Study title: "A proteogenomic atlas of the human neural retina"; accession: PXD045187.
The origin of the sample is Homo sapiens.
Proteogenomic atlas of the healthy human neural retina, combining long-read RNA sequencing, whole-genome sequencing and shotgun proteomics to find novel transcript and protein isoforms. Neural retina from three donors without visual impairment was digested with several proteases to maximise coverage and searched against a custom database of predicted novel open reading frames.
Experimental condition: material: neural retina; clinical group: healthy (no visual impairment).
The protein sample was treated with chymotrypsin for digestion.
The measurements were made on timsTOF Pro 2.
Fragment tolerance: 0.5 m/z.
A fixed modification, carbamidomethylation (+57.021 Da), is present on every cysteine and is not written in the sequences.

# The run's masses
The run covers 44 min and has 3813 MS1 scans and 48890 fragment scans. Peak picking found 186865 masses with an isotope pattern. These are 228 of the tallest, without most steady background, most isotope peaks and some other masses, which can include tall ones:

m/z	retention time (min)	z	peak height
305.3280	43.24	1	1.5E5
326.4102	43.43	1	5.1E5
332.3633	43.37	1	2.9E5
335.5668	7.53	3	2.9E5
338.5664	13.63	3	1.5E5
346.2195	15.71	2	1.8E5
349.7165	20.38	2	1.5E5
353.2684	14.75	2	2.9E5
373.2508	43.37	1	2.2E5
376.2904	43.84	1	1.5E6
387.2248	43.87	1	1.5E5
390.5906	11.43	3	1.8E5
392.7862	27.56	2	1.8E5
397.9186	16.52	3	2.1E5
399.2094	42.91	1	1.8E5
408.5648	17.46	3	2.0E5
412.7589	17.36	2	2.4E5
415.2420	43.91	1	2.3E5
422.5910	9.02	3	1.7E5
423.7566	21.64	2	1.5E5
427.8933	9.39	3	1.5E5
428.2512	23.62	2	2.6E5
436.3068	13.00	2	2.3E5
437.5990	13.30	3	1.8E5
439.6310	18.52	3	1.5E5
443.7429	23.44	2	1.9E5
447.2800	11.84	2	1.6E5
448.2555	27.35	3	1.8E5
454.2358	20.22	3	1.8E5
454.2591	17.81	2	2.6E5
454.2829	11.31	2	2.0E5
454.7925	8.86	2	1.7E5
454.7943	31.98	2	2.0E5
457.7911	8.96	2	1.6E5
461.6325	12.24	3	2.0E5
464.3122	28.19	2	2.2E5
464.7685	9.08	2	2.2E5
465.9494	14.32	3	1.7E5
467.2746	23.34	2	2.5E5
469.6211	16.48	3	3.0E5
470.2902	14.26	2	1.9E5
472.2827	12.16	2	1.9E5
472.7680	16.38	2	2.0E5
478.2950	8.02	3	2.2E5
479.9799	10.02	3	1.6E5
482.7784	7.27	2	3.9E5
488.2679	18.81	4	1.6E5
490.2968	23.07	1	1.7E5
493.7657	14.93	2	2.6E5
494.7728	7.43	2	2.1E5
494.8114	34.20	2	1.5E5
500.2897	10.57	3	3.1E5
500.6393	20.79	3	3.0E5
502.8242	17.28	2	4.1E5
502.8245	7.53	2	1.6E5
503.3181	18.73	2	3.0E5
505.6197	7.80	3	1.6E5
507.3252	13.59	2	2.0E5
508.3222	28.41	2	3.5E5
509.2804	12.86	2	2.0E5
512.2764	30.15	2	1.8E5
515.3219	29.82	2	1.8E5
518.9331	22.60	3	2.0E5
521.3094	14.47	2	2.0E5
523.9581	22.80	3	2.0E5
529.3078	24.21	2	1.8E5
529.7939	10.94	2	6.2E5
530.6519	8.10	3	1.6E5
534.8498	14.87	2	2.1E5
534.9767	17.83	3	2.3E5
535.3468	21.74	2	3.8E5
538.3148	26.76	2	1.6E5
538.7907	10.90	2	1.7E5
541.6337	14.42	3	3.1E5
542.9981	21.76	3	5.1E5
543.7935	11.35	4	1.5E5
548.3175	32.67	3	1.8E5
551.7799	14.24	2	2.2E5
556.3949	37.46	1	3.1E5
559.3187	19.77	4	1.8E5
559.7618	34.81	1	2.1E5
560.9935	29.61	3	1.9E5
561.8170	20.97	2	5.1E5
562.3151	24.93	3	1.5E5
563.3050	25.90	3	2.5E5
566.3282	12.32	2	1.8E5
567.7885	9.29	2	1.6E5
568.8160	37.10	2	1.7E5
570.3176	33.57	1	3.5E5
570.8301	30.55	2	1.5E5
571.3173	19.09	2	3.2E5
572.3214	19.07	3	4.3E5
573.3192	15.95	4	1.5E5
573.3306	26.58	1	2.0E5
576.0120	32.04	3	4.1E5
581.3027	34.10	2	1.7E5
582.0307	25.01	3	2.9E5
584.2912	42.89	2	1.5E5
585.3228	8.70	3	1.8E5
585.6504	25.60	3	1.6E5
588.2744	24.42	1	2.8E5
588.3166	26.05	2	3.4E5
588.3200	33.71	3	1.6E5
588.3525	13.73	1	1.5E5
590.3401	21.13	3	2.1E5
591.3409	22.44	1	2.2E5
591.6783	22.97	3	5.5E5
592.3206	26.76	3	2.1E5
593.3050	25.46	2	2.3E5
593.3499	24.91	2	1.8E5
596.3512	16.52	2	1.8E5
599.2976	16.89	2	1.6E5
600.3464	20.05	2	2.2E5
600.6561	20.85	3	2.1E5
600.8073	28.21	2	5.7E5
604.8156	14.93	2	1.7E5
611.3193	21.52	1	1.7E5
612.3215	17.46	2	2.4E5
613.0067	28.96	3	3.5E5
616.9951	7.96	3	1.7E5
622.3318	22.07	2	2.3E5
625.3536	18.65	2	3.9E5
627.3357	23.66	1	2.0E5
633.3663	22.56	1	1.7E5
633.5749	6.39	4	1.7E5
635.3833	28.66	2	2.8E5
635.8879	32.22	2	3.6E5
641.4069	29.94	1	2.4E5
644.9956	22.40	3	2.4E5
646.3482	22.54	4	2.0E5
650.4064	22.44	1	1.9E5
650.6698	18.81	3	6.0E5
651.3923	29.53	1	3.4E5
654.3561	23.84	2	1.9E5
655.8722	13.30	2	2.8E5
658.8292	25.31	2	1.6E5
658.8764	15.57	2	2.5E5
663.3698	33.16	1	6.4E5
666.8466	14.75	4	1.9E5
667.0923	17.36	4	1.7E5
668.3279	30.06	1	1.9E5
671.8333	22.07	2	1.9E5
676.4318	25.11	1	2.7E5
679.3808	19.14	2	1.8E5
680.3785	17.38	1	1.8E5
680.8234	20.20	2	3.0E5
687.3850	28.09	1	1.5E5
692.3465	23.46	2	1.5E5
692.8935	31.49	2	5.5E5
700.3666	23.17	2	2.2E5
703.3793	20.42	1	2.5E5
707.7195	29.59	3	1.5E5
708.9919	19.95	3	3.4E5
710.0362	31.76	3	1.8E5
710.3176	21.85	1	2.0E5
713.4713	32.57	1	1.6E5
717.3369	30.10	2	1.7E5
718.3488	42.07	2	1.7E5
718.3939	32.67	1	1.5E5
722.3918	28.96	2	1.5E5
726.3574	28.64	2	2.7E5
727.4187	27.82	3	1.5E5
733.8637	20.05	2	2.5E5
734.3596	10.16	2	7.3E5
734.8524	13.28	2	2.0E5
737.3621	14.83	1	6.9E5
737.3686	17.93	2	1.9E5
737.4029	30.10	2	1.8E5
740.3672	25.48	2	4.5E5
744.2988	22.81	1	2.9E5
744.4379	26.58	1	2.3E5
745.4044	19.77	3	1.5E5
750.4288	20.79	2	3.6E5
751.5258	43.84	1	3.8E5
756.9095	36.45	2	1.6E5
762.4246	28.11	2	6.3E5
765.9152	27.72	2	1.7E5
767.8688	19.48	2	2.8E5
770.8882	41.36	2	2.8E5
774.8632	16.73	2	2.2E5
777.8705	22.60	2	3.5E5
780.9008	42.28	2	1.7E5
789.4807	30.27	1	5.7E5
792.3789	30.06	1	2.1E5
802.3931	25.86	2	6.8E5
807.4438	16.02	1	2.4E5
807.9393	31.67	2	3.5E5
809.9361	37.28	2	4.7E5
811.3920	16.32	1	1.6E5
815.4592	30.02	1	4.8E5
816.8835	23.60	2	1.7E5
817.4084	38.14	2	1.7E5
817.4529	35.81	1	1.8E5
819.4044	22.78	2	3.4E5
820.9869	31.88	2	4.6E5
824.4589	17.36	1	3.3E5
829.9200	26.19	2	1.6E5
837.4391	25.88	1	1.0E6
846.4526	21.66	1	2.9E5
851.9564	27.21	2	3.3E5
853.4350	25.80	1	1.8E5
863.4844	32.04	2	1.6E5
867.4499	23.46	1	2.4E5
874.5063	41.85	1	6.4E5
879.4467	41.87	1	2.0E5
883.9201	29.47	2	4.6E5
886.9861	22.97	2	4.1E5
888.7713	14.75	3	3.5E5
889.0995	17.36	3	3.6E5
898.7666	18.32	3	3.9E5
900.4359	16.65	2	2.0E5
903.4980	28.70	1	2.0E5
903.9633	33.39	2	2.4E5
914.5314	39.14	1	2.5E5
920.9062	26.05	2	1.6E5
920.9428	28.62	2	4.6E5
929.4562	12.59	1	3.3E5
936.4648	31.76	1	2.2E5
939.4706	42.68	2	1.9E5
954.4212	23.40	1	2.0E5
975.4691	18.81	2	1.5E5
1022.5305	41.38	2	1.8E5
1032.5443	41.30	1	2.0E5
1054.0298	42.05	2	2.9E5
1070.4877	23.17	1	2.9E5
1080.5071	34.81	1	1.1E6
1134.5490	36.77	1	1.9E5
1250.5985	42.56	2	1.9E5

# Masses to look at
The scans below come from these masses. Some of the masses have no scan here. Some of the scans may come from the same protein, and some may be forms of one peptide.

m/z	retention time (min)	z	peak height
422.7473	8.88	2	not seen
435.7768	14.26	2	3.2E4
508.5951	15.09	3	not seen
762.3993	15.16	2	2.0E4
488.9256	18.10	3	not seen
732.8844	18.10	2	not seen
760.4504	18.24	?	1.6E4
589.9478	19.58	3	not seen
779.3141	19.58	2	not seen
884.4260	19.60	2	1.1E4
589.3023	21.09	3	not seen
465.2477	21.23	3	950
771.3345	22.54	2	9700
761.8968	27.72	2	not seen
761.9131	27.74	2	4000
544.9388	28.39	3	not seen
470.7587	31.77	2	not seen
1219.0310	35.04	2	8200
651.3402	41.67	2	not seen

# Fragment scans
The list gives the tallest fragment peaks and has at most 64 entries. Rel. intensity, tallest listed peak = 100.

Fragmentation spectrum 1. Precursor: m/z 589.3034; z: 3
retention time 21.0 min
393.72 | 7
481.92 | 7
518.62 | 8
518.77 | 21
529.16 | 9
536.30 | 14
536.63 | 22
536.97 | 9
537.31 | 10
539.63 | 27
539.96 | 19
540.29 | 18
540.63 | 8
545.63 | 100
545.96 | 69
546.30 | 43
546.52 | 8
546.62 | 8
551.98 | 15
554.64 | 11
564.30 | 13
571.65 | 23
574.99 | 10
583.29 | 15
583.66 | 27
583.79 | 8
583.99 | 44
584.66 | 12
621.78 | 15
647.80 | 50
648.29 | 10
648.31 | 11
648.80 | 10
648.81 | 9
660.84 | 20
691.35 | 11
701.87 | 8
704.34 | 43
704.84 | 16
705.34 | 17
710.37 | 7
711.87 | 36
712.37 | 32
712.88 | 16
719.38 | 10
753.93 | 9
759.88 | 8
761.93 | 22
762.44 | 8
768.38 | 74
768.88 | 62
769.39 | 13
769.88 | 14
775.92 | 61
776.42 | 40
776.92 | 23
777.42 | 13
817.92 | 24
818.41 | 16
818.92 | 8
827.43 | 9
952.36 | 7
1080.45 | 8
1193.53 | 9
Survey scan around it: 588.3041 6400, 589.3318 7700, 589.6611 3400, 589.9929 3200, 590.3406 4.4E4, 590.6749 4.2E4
What each peak is: 393.72 = y9+++, 711.87 = y11++, 775.92 = y12++, 518.77 = b8++, 704.34 = b11++, 768.38 = b12++, 817.92 = b13++, 545.63 = b13+++, 647.80 = b10++ or y10++
Candidate peptides:
1. SQKEDRYEEEIKVL (99%)

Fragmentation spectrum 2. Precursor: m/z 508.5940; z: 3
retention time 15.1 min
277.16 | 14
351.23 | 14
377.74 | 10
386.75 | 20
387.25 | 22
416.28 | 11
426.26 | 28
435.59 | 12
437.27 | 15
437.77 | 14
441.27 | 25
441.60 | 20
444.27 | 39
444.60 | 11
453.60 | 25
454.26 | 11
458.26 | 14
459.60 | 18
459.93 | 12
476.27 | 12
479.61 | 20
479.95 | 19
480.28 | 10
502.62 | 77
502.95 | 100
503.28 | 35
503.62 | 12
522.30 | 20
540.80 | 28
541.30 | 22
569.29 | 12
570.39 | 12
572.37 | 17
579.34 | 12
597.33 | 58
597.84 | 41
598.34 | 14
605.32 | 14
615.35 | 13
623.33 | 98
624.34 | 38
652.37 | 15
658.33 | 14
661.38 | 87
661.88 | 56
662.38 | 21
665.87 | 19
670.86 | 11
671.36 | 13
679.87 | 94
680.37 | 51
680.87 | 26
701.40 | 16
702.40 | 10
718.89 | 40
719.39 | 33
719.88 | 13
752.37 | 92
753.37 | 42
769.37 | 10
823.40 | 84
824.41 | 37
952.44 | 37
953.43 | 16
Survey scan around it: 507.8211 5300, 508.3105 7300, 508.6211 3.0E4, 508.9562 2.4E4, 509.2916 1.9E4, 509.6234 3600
What each peak is: 522.30 = y4+, 623.33 = y5+, 752.37 = y6+, 823.40 = y7+, 952.44 = y8+, 540.80 = y9++, 597.33 = y10++, 661.38 = y11++, 718.89 = y12++, 444.27 = b4+, 572.37 = b5+, 701.40 = b6+, 351.23 = b6++, 386.75 = b7++, 615.35 = b11++, 679.87 = b12++, 277.16 = y2-H2O+, 605.32 = y5-H2O+, 426.26 = b4-H2O+, 377.74 = b7-H2O++, 670.86 = b12-H2O++, 416.28 = a4+, 502.95 = precursor-H2O+++, 624.34 = y5+ M+1, 753.37 = y6+ M+1, 824.41 = y7+ M+1, 953.43 = y8+ M+1
Candidate peptides:
1. SDKLKEAETRAEF (99%)

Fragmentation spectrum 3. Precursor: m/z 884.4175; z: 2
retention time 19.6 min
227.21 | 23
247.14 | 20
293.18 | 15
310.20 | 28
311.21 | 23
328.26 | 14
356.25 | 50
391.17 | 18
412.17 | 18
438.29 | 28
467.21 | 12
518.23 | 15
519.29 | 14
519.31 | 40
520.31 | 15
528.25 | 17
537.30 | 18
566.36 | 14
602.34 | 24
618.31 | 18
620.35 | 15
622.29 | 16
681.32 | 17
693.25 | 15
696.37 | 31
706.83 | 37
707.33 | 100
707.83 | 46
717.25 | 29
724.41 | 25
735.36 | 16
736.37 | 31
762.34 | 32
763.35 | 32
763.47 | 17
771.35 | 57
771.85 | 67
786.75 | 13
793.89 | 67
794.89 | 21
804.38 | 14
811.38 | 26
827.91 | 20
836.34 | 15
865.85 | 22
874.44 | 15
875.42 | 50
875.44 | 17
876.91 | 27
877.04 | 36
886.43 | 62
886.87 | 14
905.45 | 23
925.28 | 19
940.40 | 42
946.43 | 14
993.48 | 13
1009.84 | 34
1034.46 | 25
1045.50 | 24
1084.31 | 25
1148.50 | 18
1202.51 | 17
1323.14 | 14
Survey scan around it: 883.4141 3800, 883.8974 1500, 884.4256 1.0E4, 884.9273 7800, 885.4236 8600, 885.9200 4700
What each peak is: 310.20 = y2+, 438.29 = y3+, 696.37 = y5+, 946.43 = y7+, 1148.50 = y9+, 706.83 = y11++, 771.35 = y12++, 827.91 = y13++, 227.21 = b2+, 356.25 = b3+, 519.31 = b4+, 620.35 = b5+, 735.36 = b6+, 793.89 = b13++, 293.18 = y2-NH3+, 602.34 = b5-H2O+, 804.38 = b7-H2O+, 328.26 = a3+, 875.42 = precursor-H2O++, 520.31 = b4+ M+1
Candidate peptides:
1. LLEYTDSSYEEKKY (99%)

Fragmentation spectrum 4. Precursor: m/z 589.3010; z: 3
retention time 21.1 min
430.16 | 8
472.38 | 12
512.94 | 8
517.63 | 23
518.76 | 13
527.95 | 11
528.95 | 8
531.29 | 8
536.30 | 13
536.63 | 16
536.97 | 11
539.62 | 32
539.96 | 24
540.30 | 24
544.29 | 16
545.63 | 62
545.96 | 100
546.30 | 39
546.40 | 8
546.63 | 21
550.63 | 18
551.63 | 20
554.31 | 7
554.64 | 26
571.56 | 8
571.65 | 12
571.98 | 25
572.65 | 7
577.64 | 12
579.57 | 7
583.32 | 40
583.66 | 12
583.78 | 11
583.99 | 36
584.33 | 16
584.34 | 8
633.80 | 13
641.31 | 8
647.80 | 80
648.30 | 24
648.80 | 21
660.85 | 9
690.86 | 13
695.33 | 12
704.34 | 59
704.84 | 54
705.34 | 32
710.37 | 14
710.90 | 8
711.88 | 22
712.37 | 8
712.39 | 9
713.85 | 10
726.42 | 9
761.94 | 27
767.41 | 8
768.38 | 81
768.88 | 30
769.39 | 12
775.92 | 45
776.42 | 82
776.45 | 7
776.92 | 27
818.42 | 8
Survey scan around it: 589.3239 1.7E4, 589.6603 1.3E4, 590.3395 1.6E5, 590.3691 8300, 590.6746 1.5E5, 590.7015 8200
The same precursor as scan 1 and at about the same time. The peaks in common include scan 1's b11++, b12++, b13+++, y11++ and y12++.
What each peak is: 472.38 = y4+, 430.16 = y7++, 711.88 = y11++, 775.92 = y12++, 704.34 = b11++, 768.38 = b12++, 545.96 = b13+++, 584.34 = y5-NH3+, 647.80 = b10++ or y10++
Candidate peptides:
1. SQKEDRYEEEIKVL (98%)

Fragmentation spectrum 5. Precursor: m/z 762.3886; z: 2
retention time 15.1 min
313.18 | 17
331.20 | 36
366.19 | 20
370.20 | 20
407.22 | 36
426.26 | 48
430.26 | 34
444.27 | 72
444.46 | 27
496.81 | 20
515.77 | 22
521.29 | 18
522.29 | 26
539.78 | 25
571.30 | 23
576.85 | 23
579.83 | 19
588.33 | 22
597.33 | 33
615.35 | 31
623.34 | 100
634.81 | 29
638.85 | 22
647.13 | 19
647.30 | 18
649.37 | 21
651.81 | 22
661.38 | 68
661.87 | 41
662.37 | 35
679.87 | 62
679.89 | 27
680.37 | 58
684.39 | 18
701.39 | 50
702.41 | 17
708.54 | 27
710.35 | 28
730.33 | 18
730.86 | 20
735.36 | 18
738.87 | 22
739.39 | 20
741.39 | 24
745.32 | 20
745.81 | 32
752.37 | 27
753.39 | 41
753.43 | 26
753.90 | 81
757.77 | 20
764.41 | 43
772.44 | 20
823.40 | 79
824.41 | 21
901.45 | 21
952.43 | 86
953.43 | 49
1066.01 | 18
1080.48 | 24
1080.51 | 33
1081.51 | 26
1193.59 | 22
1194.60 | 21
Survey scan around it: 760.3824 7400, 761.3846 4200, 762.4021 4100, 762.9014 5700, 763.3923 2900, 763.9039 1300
The same neutral mass as scan 2, at another charge and at about the same time. Shared peaks include that scan's b12++, y4+, y5+, y6+, y7+, y8+, y10++ and y11++.
What each peak is: 366.19 = y3+, 522.29 = y4+, 623.34 = y5+, 752.37 = y6+, 823.40 = y7+, 952.43 = y8+, 1080.51 = y9+, 1193.59 = y10+, 597.33 = y10++, 661.38 = y11++, 331.20 = b3+, 444.27 = b4+, 701.39 = b6+, 772.44 = b7+, 901.45 = b8+, 579.83 = b10++, 615.35 = b11++, 679.87 = b12++, 735.36 = y6-NH3+, 313.18 = b3-H2O+, 426.26 = b4-H2O+, 684.39 = b6-NH3+, 753.39 = precursor-H2O++, 702.41 = b6+ M+1, 824.41 = y7+ M+1, 953.43 = y8+ M+1, 1081.51 = y9+ M+1
Candidate peptides:
1. SDKLKEAETRAEF (99%)

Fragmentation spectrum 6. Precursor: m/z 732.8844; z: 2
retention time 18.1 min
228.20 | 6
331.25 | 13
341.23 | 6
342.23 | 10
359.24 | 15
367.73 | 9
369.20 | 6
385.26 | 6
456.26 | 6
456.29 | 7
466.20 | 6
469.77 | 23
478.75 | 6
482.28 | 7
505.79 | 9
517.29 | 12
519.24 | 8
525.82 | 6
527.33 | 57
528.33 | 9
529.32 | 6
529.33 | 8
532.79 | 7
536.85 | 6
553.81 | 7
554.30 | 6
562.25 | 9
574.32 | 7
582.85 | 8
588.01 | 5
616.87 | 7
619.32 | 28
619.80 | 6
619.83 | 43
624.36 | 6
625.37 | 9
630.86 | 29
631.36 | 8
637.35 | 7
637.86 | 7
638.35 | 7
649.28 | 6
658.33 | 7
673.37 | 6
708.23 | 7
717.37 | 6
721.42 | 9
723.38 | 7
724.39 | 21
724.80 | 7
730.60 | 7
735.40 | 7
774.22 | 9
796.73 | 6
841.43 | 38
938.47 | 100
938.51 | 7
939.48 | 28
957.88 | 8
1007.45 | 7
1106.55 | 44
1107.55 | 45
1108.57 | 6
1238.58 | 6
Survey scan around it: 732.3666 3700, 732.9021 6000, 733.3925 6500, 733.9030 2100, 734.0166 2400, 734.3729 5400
What each peak is: 519.24 = y4+, 841.43 = y7+, 938.47 = y8+, 469.77 = y8++, 1106.55 = y10+, 553.81 = y10++, 619.32 = y11++, 228.20 = b2+, 359.24 = b3+, 456.29 = b4+, 527.33 = b5+, 624.36 = b6+, 721.42 = b7+, 630.86 = b12++, 341.23 = b3-H2O+, 342.23 = b3-NH3+, 331.25 = a3+, 528.33 = b5+ M+1
Candidate peptides:
1. KVMPAPPPKENAW (99%)

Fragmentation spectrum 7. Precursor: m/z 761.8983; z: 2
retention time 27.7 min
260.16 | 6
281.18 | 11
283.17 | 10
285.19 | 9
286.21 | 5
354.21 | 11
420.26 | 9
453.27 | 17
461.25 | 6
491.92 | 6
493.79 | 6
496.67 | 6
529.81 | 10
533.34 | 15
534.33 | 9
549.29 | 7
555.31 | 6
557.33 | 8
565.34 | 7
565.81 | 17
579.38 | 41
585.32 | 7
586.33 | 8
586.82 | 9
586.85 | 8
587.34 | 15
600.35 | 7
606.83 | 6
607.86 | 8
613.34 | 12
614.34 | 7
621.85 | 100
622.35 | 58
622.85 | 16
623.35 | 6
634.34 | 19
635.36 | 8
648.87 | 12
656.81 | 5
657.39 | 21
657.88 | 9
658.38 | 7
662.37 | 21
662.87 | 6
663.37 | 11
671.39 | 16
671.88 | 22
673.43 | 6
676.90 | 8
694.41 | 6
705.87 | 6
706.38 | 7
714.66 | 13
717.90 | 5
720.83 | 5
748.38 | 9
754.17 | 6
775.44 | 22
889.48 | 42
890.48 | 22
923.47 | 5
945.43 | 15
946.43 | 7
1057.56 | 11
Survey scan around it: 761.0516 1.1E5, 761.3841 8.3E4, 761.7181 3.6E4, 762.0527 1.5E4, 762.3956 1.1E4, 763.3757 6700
What each peak is: 281.18 = y2+, 634.34 = y6+, 748.38 = y7+, 420.26 = b4+, 533.34 = b5+, 662.37 = b6+, 775.44 = b7+, 889.48 = b8+, 1057.56 = b10+, 586.33 = b11++, 621.85 = b12++, 671.39 = b13++ or y13-H2O++, 635.36 = y6+ M+1, 890.48 = b8+ M+1
Candidate peptides:
1. YGKAIELNPANAVY (99%)

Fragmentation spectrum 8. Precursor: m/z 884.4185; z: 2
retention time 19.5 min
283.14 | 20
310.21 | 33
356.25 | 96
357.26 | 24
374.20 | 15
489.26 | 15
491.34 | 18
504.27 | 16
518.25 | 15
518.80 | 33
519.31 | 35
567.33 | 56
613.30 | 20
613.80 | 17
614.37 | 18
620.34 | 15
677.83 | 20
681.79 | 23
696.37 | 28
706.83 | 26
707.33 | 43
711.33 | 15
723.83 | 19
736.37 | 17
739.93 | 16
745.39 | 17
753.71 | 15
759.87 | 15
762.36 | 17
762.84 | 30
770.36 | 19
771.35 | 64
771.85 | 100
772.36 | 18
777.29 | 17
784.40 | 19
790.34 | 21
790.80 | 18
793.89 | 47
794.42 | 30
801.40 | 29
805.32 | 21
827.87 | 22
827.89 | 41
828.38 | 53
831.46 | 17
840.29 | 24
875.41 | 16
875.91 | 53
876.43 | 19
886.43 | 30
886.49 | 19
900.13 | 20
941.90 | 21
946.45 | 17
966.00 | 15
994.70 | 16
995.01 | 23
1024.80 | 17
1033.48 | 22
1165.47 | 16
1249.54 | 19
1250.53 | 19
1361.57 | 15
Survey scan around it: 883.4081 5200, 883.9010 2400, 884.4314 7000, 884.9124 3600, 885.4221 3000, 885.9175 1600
Same precursor as scan 3 and at about the same time. Recurring here: scan 3's b5+, b13++, y2+, y5+, y7+, y11++, y12++ and y13++.
What each peak is: 310.21 = y2+, 567.33 = y4+, 696.37 = y5+, 946.45 = y7+, 1033.48 = y8+, 1249.54 = y10+, 706.83 = y11++, 771.35 = y12++, 828.38 = y13++, 356.25 = b3+, 519.31 = b4+, 620.34 = b5+, 793.89 = b13++, 491.34 = a4+, 875.91 = precursor-H2O++, 357.26 = b3+ M+1
Candidate peptides:
1. LLEYTDSSYEEKKY (99%)

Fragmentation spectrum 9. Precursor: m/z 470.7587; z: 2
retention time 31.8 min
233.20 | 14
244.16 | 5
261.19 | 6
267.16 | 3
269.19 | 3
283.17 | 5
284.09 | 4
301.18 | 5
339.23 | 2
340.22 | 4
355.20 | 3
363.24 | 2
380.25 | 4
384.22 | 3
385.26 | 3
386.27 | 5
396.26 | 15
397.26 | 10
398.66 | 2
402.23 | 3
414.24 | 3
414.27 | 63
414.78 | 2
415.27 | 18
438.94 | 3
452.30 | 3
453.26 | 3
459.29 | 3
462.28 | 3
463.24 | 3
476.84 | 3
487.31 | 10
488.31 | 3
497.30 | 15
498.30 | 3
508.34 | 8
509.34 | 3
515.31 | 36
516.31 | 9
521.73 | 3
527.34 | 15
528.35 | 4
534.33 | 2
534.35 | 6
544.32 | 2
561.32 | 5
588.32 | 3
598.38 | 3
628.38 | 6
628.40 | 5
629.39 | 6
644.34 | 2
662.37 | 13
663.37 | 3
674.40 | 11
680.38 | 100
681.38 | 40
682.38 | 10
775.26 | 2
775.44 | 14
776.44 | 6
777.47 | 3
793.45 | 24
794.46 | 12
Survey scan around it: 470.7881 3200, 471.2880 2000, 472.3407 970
What each peak is: 267.16 = y2+, 380.25 = y3+, 508.34 = y4+, 680.38 = y6+, 793.45 = y7+, 261.19 = b2+, 561.32 = b5+, 674.40 = b6+, 775.44 = b7+, 662.37 = y6-H2O+, 544.32 = b5-NH3+, 233.20 = a2+, 509.34 = y4+ M+1, 681.38 = y6+ M+1, 794.46 = y7+ M+1
Candidate peptides:
1. FLGDKITF (99%)

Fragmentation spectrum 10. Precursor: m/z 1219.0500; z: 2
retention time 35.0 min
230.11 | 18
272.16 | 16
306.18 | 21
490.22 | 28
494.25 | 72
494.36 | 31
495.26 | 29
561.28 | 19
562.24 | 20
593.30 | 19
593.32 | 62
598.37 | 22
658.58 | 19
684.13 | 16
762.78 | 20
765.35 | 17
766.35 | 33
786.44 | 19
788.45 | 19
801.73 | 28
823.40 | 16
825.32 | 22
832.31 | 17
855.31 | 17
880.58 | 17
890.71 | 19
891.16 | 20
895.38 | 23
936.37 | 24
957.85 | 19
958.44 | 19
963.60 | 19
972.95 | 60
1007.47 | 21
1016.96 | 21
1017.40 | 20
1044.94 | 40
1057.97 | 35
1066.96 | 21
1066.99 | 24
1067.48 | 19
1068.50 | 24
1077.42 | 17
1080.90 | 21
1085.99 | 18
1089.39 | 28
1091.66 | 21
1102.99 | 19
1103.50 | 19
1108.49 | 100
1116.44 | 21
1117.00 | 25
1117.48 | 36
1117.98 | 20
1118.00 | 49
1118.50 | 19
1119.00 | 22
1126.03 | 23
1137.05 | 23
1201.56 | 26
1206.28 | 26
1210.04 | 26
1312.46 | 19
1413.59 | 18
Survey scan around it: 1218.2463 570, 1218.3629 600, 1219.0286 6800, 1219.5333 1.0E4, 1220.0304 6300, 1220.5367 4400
What each peak is: 306.18 = y2+, 494.25 = y4+, 593.32 = y5+, 765.35 = y7+, 1007.47 = y9+, 1126.03 = y20++, 598.37 = b6+, 855.31 = b8+, 658.58 = b12++, 766.35 = b7-H2O+, 1413.59 = b13-NH3+, 1117.48 = b21++ or y20-H2O++, 1210.04 = precursor-H2O++
Candidate peptides:
1. VSKPVSWADETDDLEGDVSTTW (90%)

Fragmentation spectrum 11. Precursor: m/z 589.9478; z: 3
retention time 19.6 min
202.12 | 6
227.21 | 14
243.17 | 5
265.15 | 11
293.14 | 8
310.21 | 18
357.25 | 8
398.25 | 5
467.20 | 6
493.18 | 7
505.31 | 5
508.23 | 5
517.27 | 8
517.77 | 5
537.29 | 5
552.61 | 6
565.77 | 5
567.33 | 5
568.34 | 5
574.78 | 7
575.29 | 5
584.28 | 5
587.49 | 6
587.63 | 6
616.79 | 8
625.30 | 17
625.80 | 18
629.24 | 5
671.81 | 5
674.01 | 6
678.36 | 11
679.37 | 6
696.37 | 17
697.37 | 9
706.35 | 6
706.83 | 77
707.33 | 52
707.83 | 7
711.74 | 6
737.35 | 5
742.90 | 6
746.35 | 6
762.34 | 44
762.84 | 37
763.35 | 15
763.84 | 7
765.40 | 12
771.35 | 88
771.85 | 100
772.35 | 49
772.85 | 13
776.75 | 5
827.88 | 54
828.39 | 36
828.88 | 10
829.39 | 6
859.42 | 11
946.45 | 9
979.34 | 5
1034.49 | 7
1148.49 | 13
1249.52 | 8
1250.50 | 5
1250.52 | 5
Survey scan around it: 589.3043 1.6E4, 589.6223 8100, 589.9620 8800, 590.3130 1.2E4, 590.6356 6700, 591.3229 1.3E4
Same neutral mass as scan 8, at another charge and at about the same time. Shared peaks include scan 8's y2+, y4+, y5+, y7+, y10+, y11++, y12++ and y13++.
What each peak is: 310.21 = y2+, 567.33 = y4+, 696.37 = y5+, 859.42 = y6+, 946.45 = y7+, 517.27 = y8++, 1148.49 = y9+, 574.78 = y9++, 1249.52 = y10+, 625.30 = y10++, 706.83 = y11++, 771.35 = y12++, 827.88 = y13++, 227.21 = b2+, 293.14 = y2-NH3+, 678.36 = y5-H2O+, 565.77 = y9-H2O++, 762.34 = y12-H2O++, 697.37 = y5+ M+1, 1250.50 = y10+ M+1
Candidate peptides:
1. LLEYTDSSYEEKKY (99%)

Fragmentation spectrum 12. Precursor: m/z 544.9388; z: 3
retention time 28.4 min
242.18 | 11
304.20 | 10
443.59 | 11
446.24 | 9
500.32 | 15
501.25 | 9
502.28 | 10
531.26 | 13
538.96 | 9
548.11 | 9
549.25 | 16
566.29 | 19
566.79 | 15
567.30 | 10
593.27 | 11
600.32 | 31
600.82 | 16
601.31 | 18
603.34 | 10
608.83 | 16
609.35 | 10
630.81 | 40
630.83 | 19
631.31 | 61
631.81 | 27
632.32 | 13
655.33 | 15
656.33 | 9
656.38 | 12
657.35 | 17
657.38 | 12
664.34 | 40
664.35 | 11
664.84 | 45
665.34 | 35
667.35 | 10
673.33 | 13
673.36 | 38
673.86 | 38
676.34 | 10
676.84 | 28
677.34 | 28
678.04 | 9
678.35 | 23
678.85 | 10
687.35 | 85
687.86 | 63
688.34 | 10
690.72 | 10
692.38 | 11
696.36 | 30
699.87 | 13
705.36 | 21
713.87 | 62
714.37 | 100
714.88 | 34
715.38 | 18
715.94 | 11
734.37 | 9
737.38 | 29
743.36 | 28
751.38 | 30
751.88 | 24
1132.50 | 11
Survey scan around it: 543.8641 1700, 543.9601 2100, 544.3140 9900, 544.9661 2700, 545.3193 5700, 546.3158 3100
What each peak is: 630.81 = y5+
Candidate peptides:
1. KDEEKMELQEIQL (65%)
2. KDEEKMEIQEIQL (25%)

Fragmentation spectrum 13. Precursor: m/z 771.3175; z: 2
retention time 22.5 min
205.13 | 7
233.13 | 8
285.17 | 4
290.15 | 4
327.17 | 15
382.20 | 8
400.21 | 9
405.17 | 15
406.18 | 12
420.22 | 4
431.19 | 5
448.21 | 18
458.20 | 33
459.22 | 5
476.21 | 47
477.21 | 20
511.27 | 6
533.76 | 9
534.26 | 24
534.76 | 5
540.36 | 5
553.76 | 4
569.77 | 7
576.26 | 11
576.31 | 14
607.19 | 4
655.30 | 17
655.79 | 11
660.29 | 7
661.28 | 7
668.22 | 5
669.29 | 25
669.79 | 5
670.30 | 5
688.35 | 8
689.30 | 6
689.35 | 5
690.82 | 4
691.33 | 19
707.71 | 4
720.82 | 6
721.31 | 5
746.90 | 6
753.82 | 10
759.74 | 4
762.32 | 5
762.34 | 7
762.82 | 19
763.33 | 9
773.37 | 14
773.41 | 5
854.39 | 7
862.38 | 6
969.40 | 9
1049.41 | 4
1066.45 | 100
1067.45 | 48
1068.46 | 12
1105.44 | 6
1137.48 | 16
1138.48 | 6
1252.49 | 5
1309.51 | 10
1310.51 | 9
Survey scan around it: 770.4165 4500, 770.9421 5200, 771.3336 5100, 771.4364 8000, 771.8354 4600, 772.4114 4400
What each peak is: 420.22 = y3+, 576.31 = y4+, 691.33 = y5+, 854.39 = y6+, 969.40 = y7+, 1066.45 = y8+, 533.76 = y8++, 1137.48 = y9+, 1252.49 = y10+, 1309.51 = y11+, 655.30 = y11++, 720.82 = y12++, 233.13 = b2+, 290.15 = b3+, 405.17 = b4+, 476.21 = b5+, 688.35 = b7+, 669.29 = b12++, 1049.41 = y8-NH3+, 458.20 = b5-H2O+, 1105.44 = b10-NH3+, 448.21 = a5+, 762.34 = precursor-H2O++, 459.22 = b5-H2O+ M+1, 477.21 = b5+ M+1, 1067.45 = y8+ M+1, 1138.48 = y9+ M+1, 1310.51 = y11+ M+1
Candidate peptides:
1. TMGDAPDYDRSQW (99%)

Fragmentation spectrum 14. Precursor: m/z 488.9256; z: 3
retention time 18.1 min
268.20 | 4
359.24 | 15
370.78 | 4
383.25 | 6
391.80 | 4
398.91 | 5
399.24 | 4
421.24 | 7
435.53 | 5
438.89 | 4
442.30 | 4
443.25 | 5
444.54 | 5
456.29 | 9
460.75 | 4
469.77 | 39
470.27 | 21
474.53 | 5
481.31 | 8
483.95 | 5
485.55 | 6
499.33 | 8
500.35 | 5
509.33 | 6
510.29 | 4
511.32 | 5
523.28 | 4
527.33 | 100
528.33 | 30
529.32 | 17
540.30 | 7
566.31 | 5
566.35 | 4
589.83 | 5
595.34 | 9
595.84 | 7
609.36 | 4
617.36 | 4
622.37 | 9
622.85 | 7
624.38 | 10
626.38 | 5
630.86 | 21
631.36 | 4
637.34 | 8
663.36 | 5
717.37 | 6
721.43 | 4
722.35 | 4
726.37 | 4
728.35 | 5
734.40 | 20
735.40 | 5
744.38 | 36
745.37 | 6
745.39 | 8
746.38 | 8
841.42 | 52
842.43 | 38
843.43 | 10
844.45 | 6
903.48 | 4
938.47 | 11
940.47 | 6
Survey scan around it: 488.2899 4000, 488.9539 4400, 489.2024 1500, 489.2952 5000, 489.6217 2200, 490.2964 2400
The same neutral mass as scan 6, in a different charge state and at about the same time. Shared peaks include that scan's b4+, b5+, b6+, b7+, b12++, y7+, y8+ and y8++.
What each peak is: 744.38 = y6+, 841.42 = y7+, 938.47 = y8+, 469.77 = y8++, 359.24 = b3+, 456.29 = b4+, 527.33 = b5+, 624.38 = b6+, 721.43 = b7+, 595.34 = b11++, 630.86 = b12++, 509.33 = b5-H2O+, 499.33 = a5+, 528.33 = b5+ M+1, 745.37 = y6+ M+1
Candidate peptides:
1. KVMPAPPPKENAW (99%)

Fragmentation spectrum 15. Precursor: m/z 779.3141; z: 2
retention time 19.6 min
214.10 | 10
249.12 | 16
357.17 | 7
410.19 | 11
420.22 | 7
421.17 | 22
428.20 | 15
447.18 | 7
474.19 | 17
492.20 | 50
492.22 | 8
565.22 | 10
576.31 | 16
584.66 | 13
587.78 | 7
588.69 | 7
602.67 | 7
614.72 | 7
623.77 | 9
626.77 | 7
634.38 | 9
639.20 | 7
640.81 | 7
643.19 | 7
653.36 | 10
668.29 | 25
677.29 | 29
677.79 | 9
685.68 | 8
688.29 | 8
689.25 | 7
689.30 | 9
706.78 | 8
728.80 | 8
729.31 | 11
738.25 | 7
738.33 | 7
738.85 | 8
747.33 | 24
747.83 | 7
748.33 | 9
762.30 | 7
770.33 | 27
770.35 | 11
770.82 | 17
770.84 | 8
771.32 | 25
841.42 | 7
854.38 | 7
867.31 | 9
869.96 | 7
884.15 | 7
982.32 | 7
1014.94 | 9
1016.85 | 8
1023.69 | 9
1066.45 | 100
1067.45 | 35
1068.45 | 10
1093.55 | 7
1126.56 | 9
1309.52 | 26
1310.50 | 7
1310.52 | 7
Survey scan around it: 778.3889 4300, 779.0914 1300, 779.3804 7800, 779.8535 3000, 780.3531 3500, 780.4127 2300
Relative to scan 13, the neutral mass is about 15.99 Da heavier. Recurring here: scan 13's y3+, y4+, y6+, y8+ and y11+. Shifted by that mass, divided by the ion's charge: scan 13's b2+ to 249.12, b4+ to 421.17, b5+ to 492.20, b12++ to 677.29, y12++ to 728.80.
What each peak is: 420.22 = y3+, 576.31 = y4+, 854.38 = y6+, 1066.45 = y8+, 626.77 = y10++, 1309.52 = y11+, 728.80 = y12++, 249.12 = b2+, 421.17 = b4+, 492.20 = b5+, 867.31 = b8+, 982.32 = b9+, 677.29 = b12++, 474.19 = b5-H2O+, 770.33 = precursor-H2O++, 1067.45 = y8+ M+1, 1310.50 = y11+ M+1
Candidate peptides:
1. TM[Oxidation]GDAPDYDRSQW (99%)

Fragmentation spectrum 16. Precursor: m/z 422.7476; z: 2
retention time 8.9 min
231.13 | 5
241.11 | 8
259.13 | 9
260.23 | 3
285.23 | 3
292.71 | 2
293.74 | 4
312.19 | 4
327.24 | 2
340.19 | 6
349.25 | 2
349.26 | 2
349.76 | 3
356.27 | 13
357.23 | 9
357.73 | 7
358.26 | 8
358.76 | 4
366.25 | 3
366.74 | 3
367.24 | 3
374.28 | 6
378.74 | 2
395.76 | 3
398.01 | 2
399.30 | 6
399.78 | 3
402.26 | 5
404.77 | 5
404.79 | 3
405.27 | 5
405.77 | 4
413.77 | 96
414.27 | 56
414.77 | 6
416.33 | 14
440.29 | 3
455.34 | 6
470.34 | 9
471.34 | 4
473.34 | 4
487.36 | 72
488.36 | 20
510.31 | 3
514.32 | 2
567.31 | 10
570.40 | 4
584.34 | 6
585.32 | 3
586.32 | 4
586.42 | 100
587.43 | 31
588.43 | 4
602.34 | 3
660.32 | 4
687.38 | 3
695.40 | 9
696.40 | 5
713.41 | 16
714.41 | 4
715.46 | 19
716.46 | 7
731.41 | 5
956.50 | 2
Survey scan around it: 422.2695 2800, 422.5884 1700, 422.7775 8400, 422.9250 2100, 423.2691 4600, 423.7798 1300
What each peak is: 260.23 = y2+, 416.33 = y3+, 487.36 = y4+, 586.42 = y5+, 715.46 = y6+, 259.13 = b2+, 713.41 = b6+, 399.30 = y3-NH3+, 470.34 = y4-NH3+, 241.11 = b2-H2O+, 340.19 = b3-H2O+, 567.31 = b5-H2O+, 695.40 = b6-H2O+, 231.13 = a2+, 413.77 = precursor-H2O++, 488.36 = y4+ M+1, 587.43 = y5+ M+1, 714.41 = b6+ M+1, 716.46 = y6+ M+1
Candidate peptides:
1. EEVARKL (99%)

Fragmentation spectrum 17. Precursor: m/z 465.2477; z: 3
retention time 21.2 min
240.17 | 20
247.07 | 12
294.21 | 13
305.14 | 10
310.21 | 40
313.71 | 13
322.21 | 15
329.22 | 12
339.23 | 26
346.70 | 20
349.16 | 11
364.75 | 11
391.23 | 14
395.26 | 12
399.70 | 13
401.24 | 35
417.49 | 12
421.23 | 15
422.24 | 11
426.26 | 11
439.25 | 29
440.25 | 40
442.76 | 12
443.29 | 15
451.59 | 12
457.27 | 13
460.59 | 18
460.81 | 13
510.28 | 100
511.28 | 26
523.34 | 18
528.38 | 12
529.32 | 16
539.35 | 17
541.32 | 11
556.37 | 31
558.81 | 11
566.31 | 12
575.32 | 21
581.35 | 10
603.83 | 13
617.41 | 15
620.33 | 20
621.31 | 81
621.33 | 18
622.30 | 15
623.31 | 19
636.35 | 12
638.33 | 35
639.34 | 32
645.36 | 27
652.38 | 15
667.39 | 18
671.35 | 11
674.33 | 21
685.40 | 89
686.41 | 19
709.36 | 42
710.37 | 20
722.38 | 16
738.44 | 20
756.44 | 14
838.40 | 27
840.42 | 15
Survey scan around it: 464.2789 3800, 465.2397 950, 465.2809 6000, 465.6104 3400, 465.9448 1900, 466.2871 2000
What each peak is: 310.21 = y2+, 439.25 = y3+, 510.28 = y4+, 638.33 = y5+, 709.36 = y6+, 838.40 = y7+, 443.29 = b4+, 556.37 = b5+, 685.40 = b6+, 756.44 = b7+, 442.76 = b8++, 421.23 = y3-H2O+, 620.33 = y5-H2O+, 621.31 = y5-NH3+, 339.23 = b3-NH3+, 426.26 = b4-NH3+, 539.35 = b5-NH3+, 738.44 = b7-H2O+, 528.38 = a5+, 511.28 = y4+ M+1, 686.41 = b6+ M+1, 710.37 = y6+ M+1
Candidate peptides:
1. NLKSLEAQAEKY (99%)

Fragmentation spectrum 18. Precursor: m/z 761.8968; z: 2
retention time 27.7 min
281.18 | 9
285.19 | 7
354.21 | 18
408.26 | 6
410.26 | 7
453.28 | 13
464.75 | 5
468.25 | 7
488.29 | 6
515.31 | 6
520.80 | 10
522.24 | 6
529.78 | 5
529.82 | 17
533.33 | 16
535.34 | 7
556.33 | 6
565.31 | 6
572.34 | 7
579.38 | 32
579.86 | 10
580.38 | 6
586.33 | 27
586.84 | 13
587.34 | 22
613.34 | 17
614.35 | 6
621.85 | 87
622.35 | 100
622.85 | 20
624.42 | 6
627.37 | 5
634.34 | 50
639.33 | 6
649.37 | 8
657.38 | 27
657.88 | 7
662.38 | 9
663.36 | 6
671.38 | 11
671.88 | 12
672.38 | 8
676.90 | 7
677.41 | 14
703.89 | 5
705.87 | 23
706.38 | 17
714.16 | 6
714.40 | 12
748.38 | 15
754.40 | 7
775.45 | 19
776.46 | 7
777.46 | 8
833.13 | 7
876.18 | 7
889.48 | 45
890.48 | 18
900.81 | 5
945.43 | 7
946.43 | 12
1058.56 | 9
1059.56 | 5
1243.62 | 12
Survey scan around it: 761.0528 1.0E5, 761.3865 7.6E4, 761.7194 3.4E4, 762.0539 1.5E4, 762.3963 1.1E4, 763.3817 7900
Same precursor as scan 7 and at about the same time. The peaks in common include that scan's b6+, b7+, b8+, b11++, b12++, y2+, y6+ and y7+.
What each peak is: 281.18 = y2+, 634.34 = y6+, 748.38 = y7+, 533.33 = b5+, 662.38 = b6+, 775.45 = b7+, 889.48 = b8+, 586.33 = b11++, 621.85 = b12++, 515.31 = b5-H2O+, 671.38 = b13++ or y13-H2O++, 776.46 = b7+ M+1, 890.48 = b8+ M+1
Candidate peptides:
1. YGKAIELNPANAVY (99%)

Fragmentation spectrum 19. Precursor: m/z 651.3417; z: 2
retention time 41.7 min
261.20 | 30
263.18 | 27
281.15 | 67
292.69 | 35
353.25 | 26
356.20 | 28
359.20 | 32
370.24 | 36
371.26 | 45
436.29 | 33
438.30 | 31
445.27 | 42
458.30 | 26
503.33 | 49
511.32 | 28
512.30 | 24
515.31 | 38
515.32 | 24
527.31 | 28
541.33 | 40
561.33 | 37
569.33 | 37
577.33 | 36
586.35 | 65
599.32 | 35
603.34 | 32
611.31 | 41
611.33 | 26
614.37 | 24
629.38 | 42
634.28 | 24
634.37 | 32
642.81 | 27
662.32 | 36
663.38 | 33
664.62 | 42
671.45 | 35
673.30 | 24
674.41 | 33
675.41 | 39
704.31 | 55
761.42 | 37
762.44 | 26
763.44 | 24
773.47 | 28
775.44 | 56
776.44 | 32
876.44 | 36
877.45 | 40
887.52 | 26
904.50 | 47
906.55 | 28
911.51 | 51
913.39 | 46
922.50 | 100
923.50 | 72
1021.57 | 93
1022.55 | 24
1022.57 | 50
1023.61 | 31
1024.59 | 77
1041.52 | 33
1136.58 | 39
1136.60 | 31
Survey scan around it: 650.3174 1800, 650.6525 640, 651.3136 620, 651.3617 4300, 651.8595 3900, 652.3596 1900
Compared with scan 9, the neutral mass is about 361.17 Da heavier. Shared peaks include that scan's b2+, b5+, b6+ and b7+. Moved by the same mass: that scan's y6+ to 1041.52 (y9+ here).
What each peak is: 281.15 = y2+, 527.31 = y4+, 1041.52 = y9+, 261.20 = b2+, 561.33 = b5+, 674.41 = b6+, 775.44 = b7+, 922.50 = b8+, 1021.57 = b9+, 511.32 = b9++, 1136.58 = b10+, 263.18 = y2-H2O+, 904.50 = b8-H2O+, 776.44 = b7+ M+1, 923.50 = b8+ M+1, 1022.55 = b9+ M+1
Candidate peptides:
1. FLGDKITFVDF (99%)

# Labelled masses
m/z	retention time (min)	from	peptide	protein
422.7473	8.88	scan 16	EEVARKL	TPM1 (or a close relative)
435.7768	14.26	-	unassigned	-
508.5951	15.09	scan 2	SDKLKEAETRAEF	TPM1 (or a close relative)
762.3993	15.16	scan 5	SDKLKEAETRAEF	TPM1 (or a close relative)
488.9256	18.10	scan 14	KVMPAPPPKENAW	EIF4B
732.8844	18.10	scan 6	KVMPAPPPKENAW	EIF4B
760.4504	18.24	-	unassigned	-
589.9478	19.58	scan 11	LLEYTDSSYEEKKY	GSTM2 (or a close relative)
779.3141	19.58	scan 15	TM[Oxidation]GDAPDYDRSQW	GSTM2 (or a close relative)
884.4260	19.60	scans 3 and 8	LLEYTDSSYEEKKY	GSTM2 (or a close relative)
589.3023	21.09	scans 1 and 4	SQKEDRYEEEIKVL	TPM1
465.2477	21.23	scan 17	NLKSLEAQAEKY	TPM1 (or a close relative)
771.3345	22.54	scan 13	TMGDAPDYDRSQW	GSTM2 (or a close relative)
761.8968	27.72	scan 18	YGKAIELNPANAVY	SGTA
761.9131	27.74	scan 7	YGKAIELNPANAVY	SGTA
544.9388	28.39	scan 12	KDEEKMELQEIQL (I or L uncertain)	TPM1 (or a close relative)
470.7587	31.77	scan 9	FLGDKITF	GSTM2
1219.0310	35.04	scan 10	VSKPVSWADETDDLEGDVSTTW	EIF4B
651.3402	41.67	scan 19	FLGDKITFVDF	GSTM2

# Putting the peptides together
- Scans 1, 2, 4, 5, 12, 16 and 17: 5 peptides of Tropomyosin alpha-1 chain (TPM1, P09493). These scans cover residues 136-148, 163-169 and 203-241 of its 284 residues. 4 of the peptides could also come from a close relative.
- Scans 3, 8, 9, 11, 13, 15 and 19: 4 peptides of Glutathione S-transferase Mu 2 (GSTM2, P28161). These scans cover residues 20-46 and 148-158 of its 218 residues. 2 of the peptides could also come from a close relative.
- Scans 6, 10 and 14: 2 peptides of Eukaryotic translation initiation factor 4B (EIF4B, P23588). These scans cover residues 34-55 and 472-484 of its 611 residues.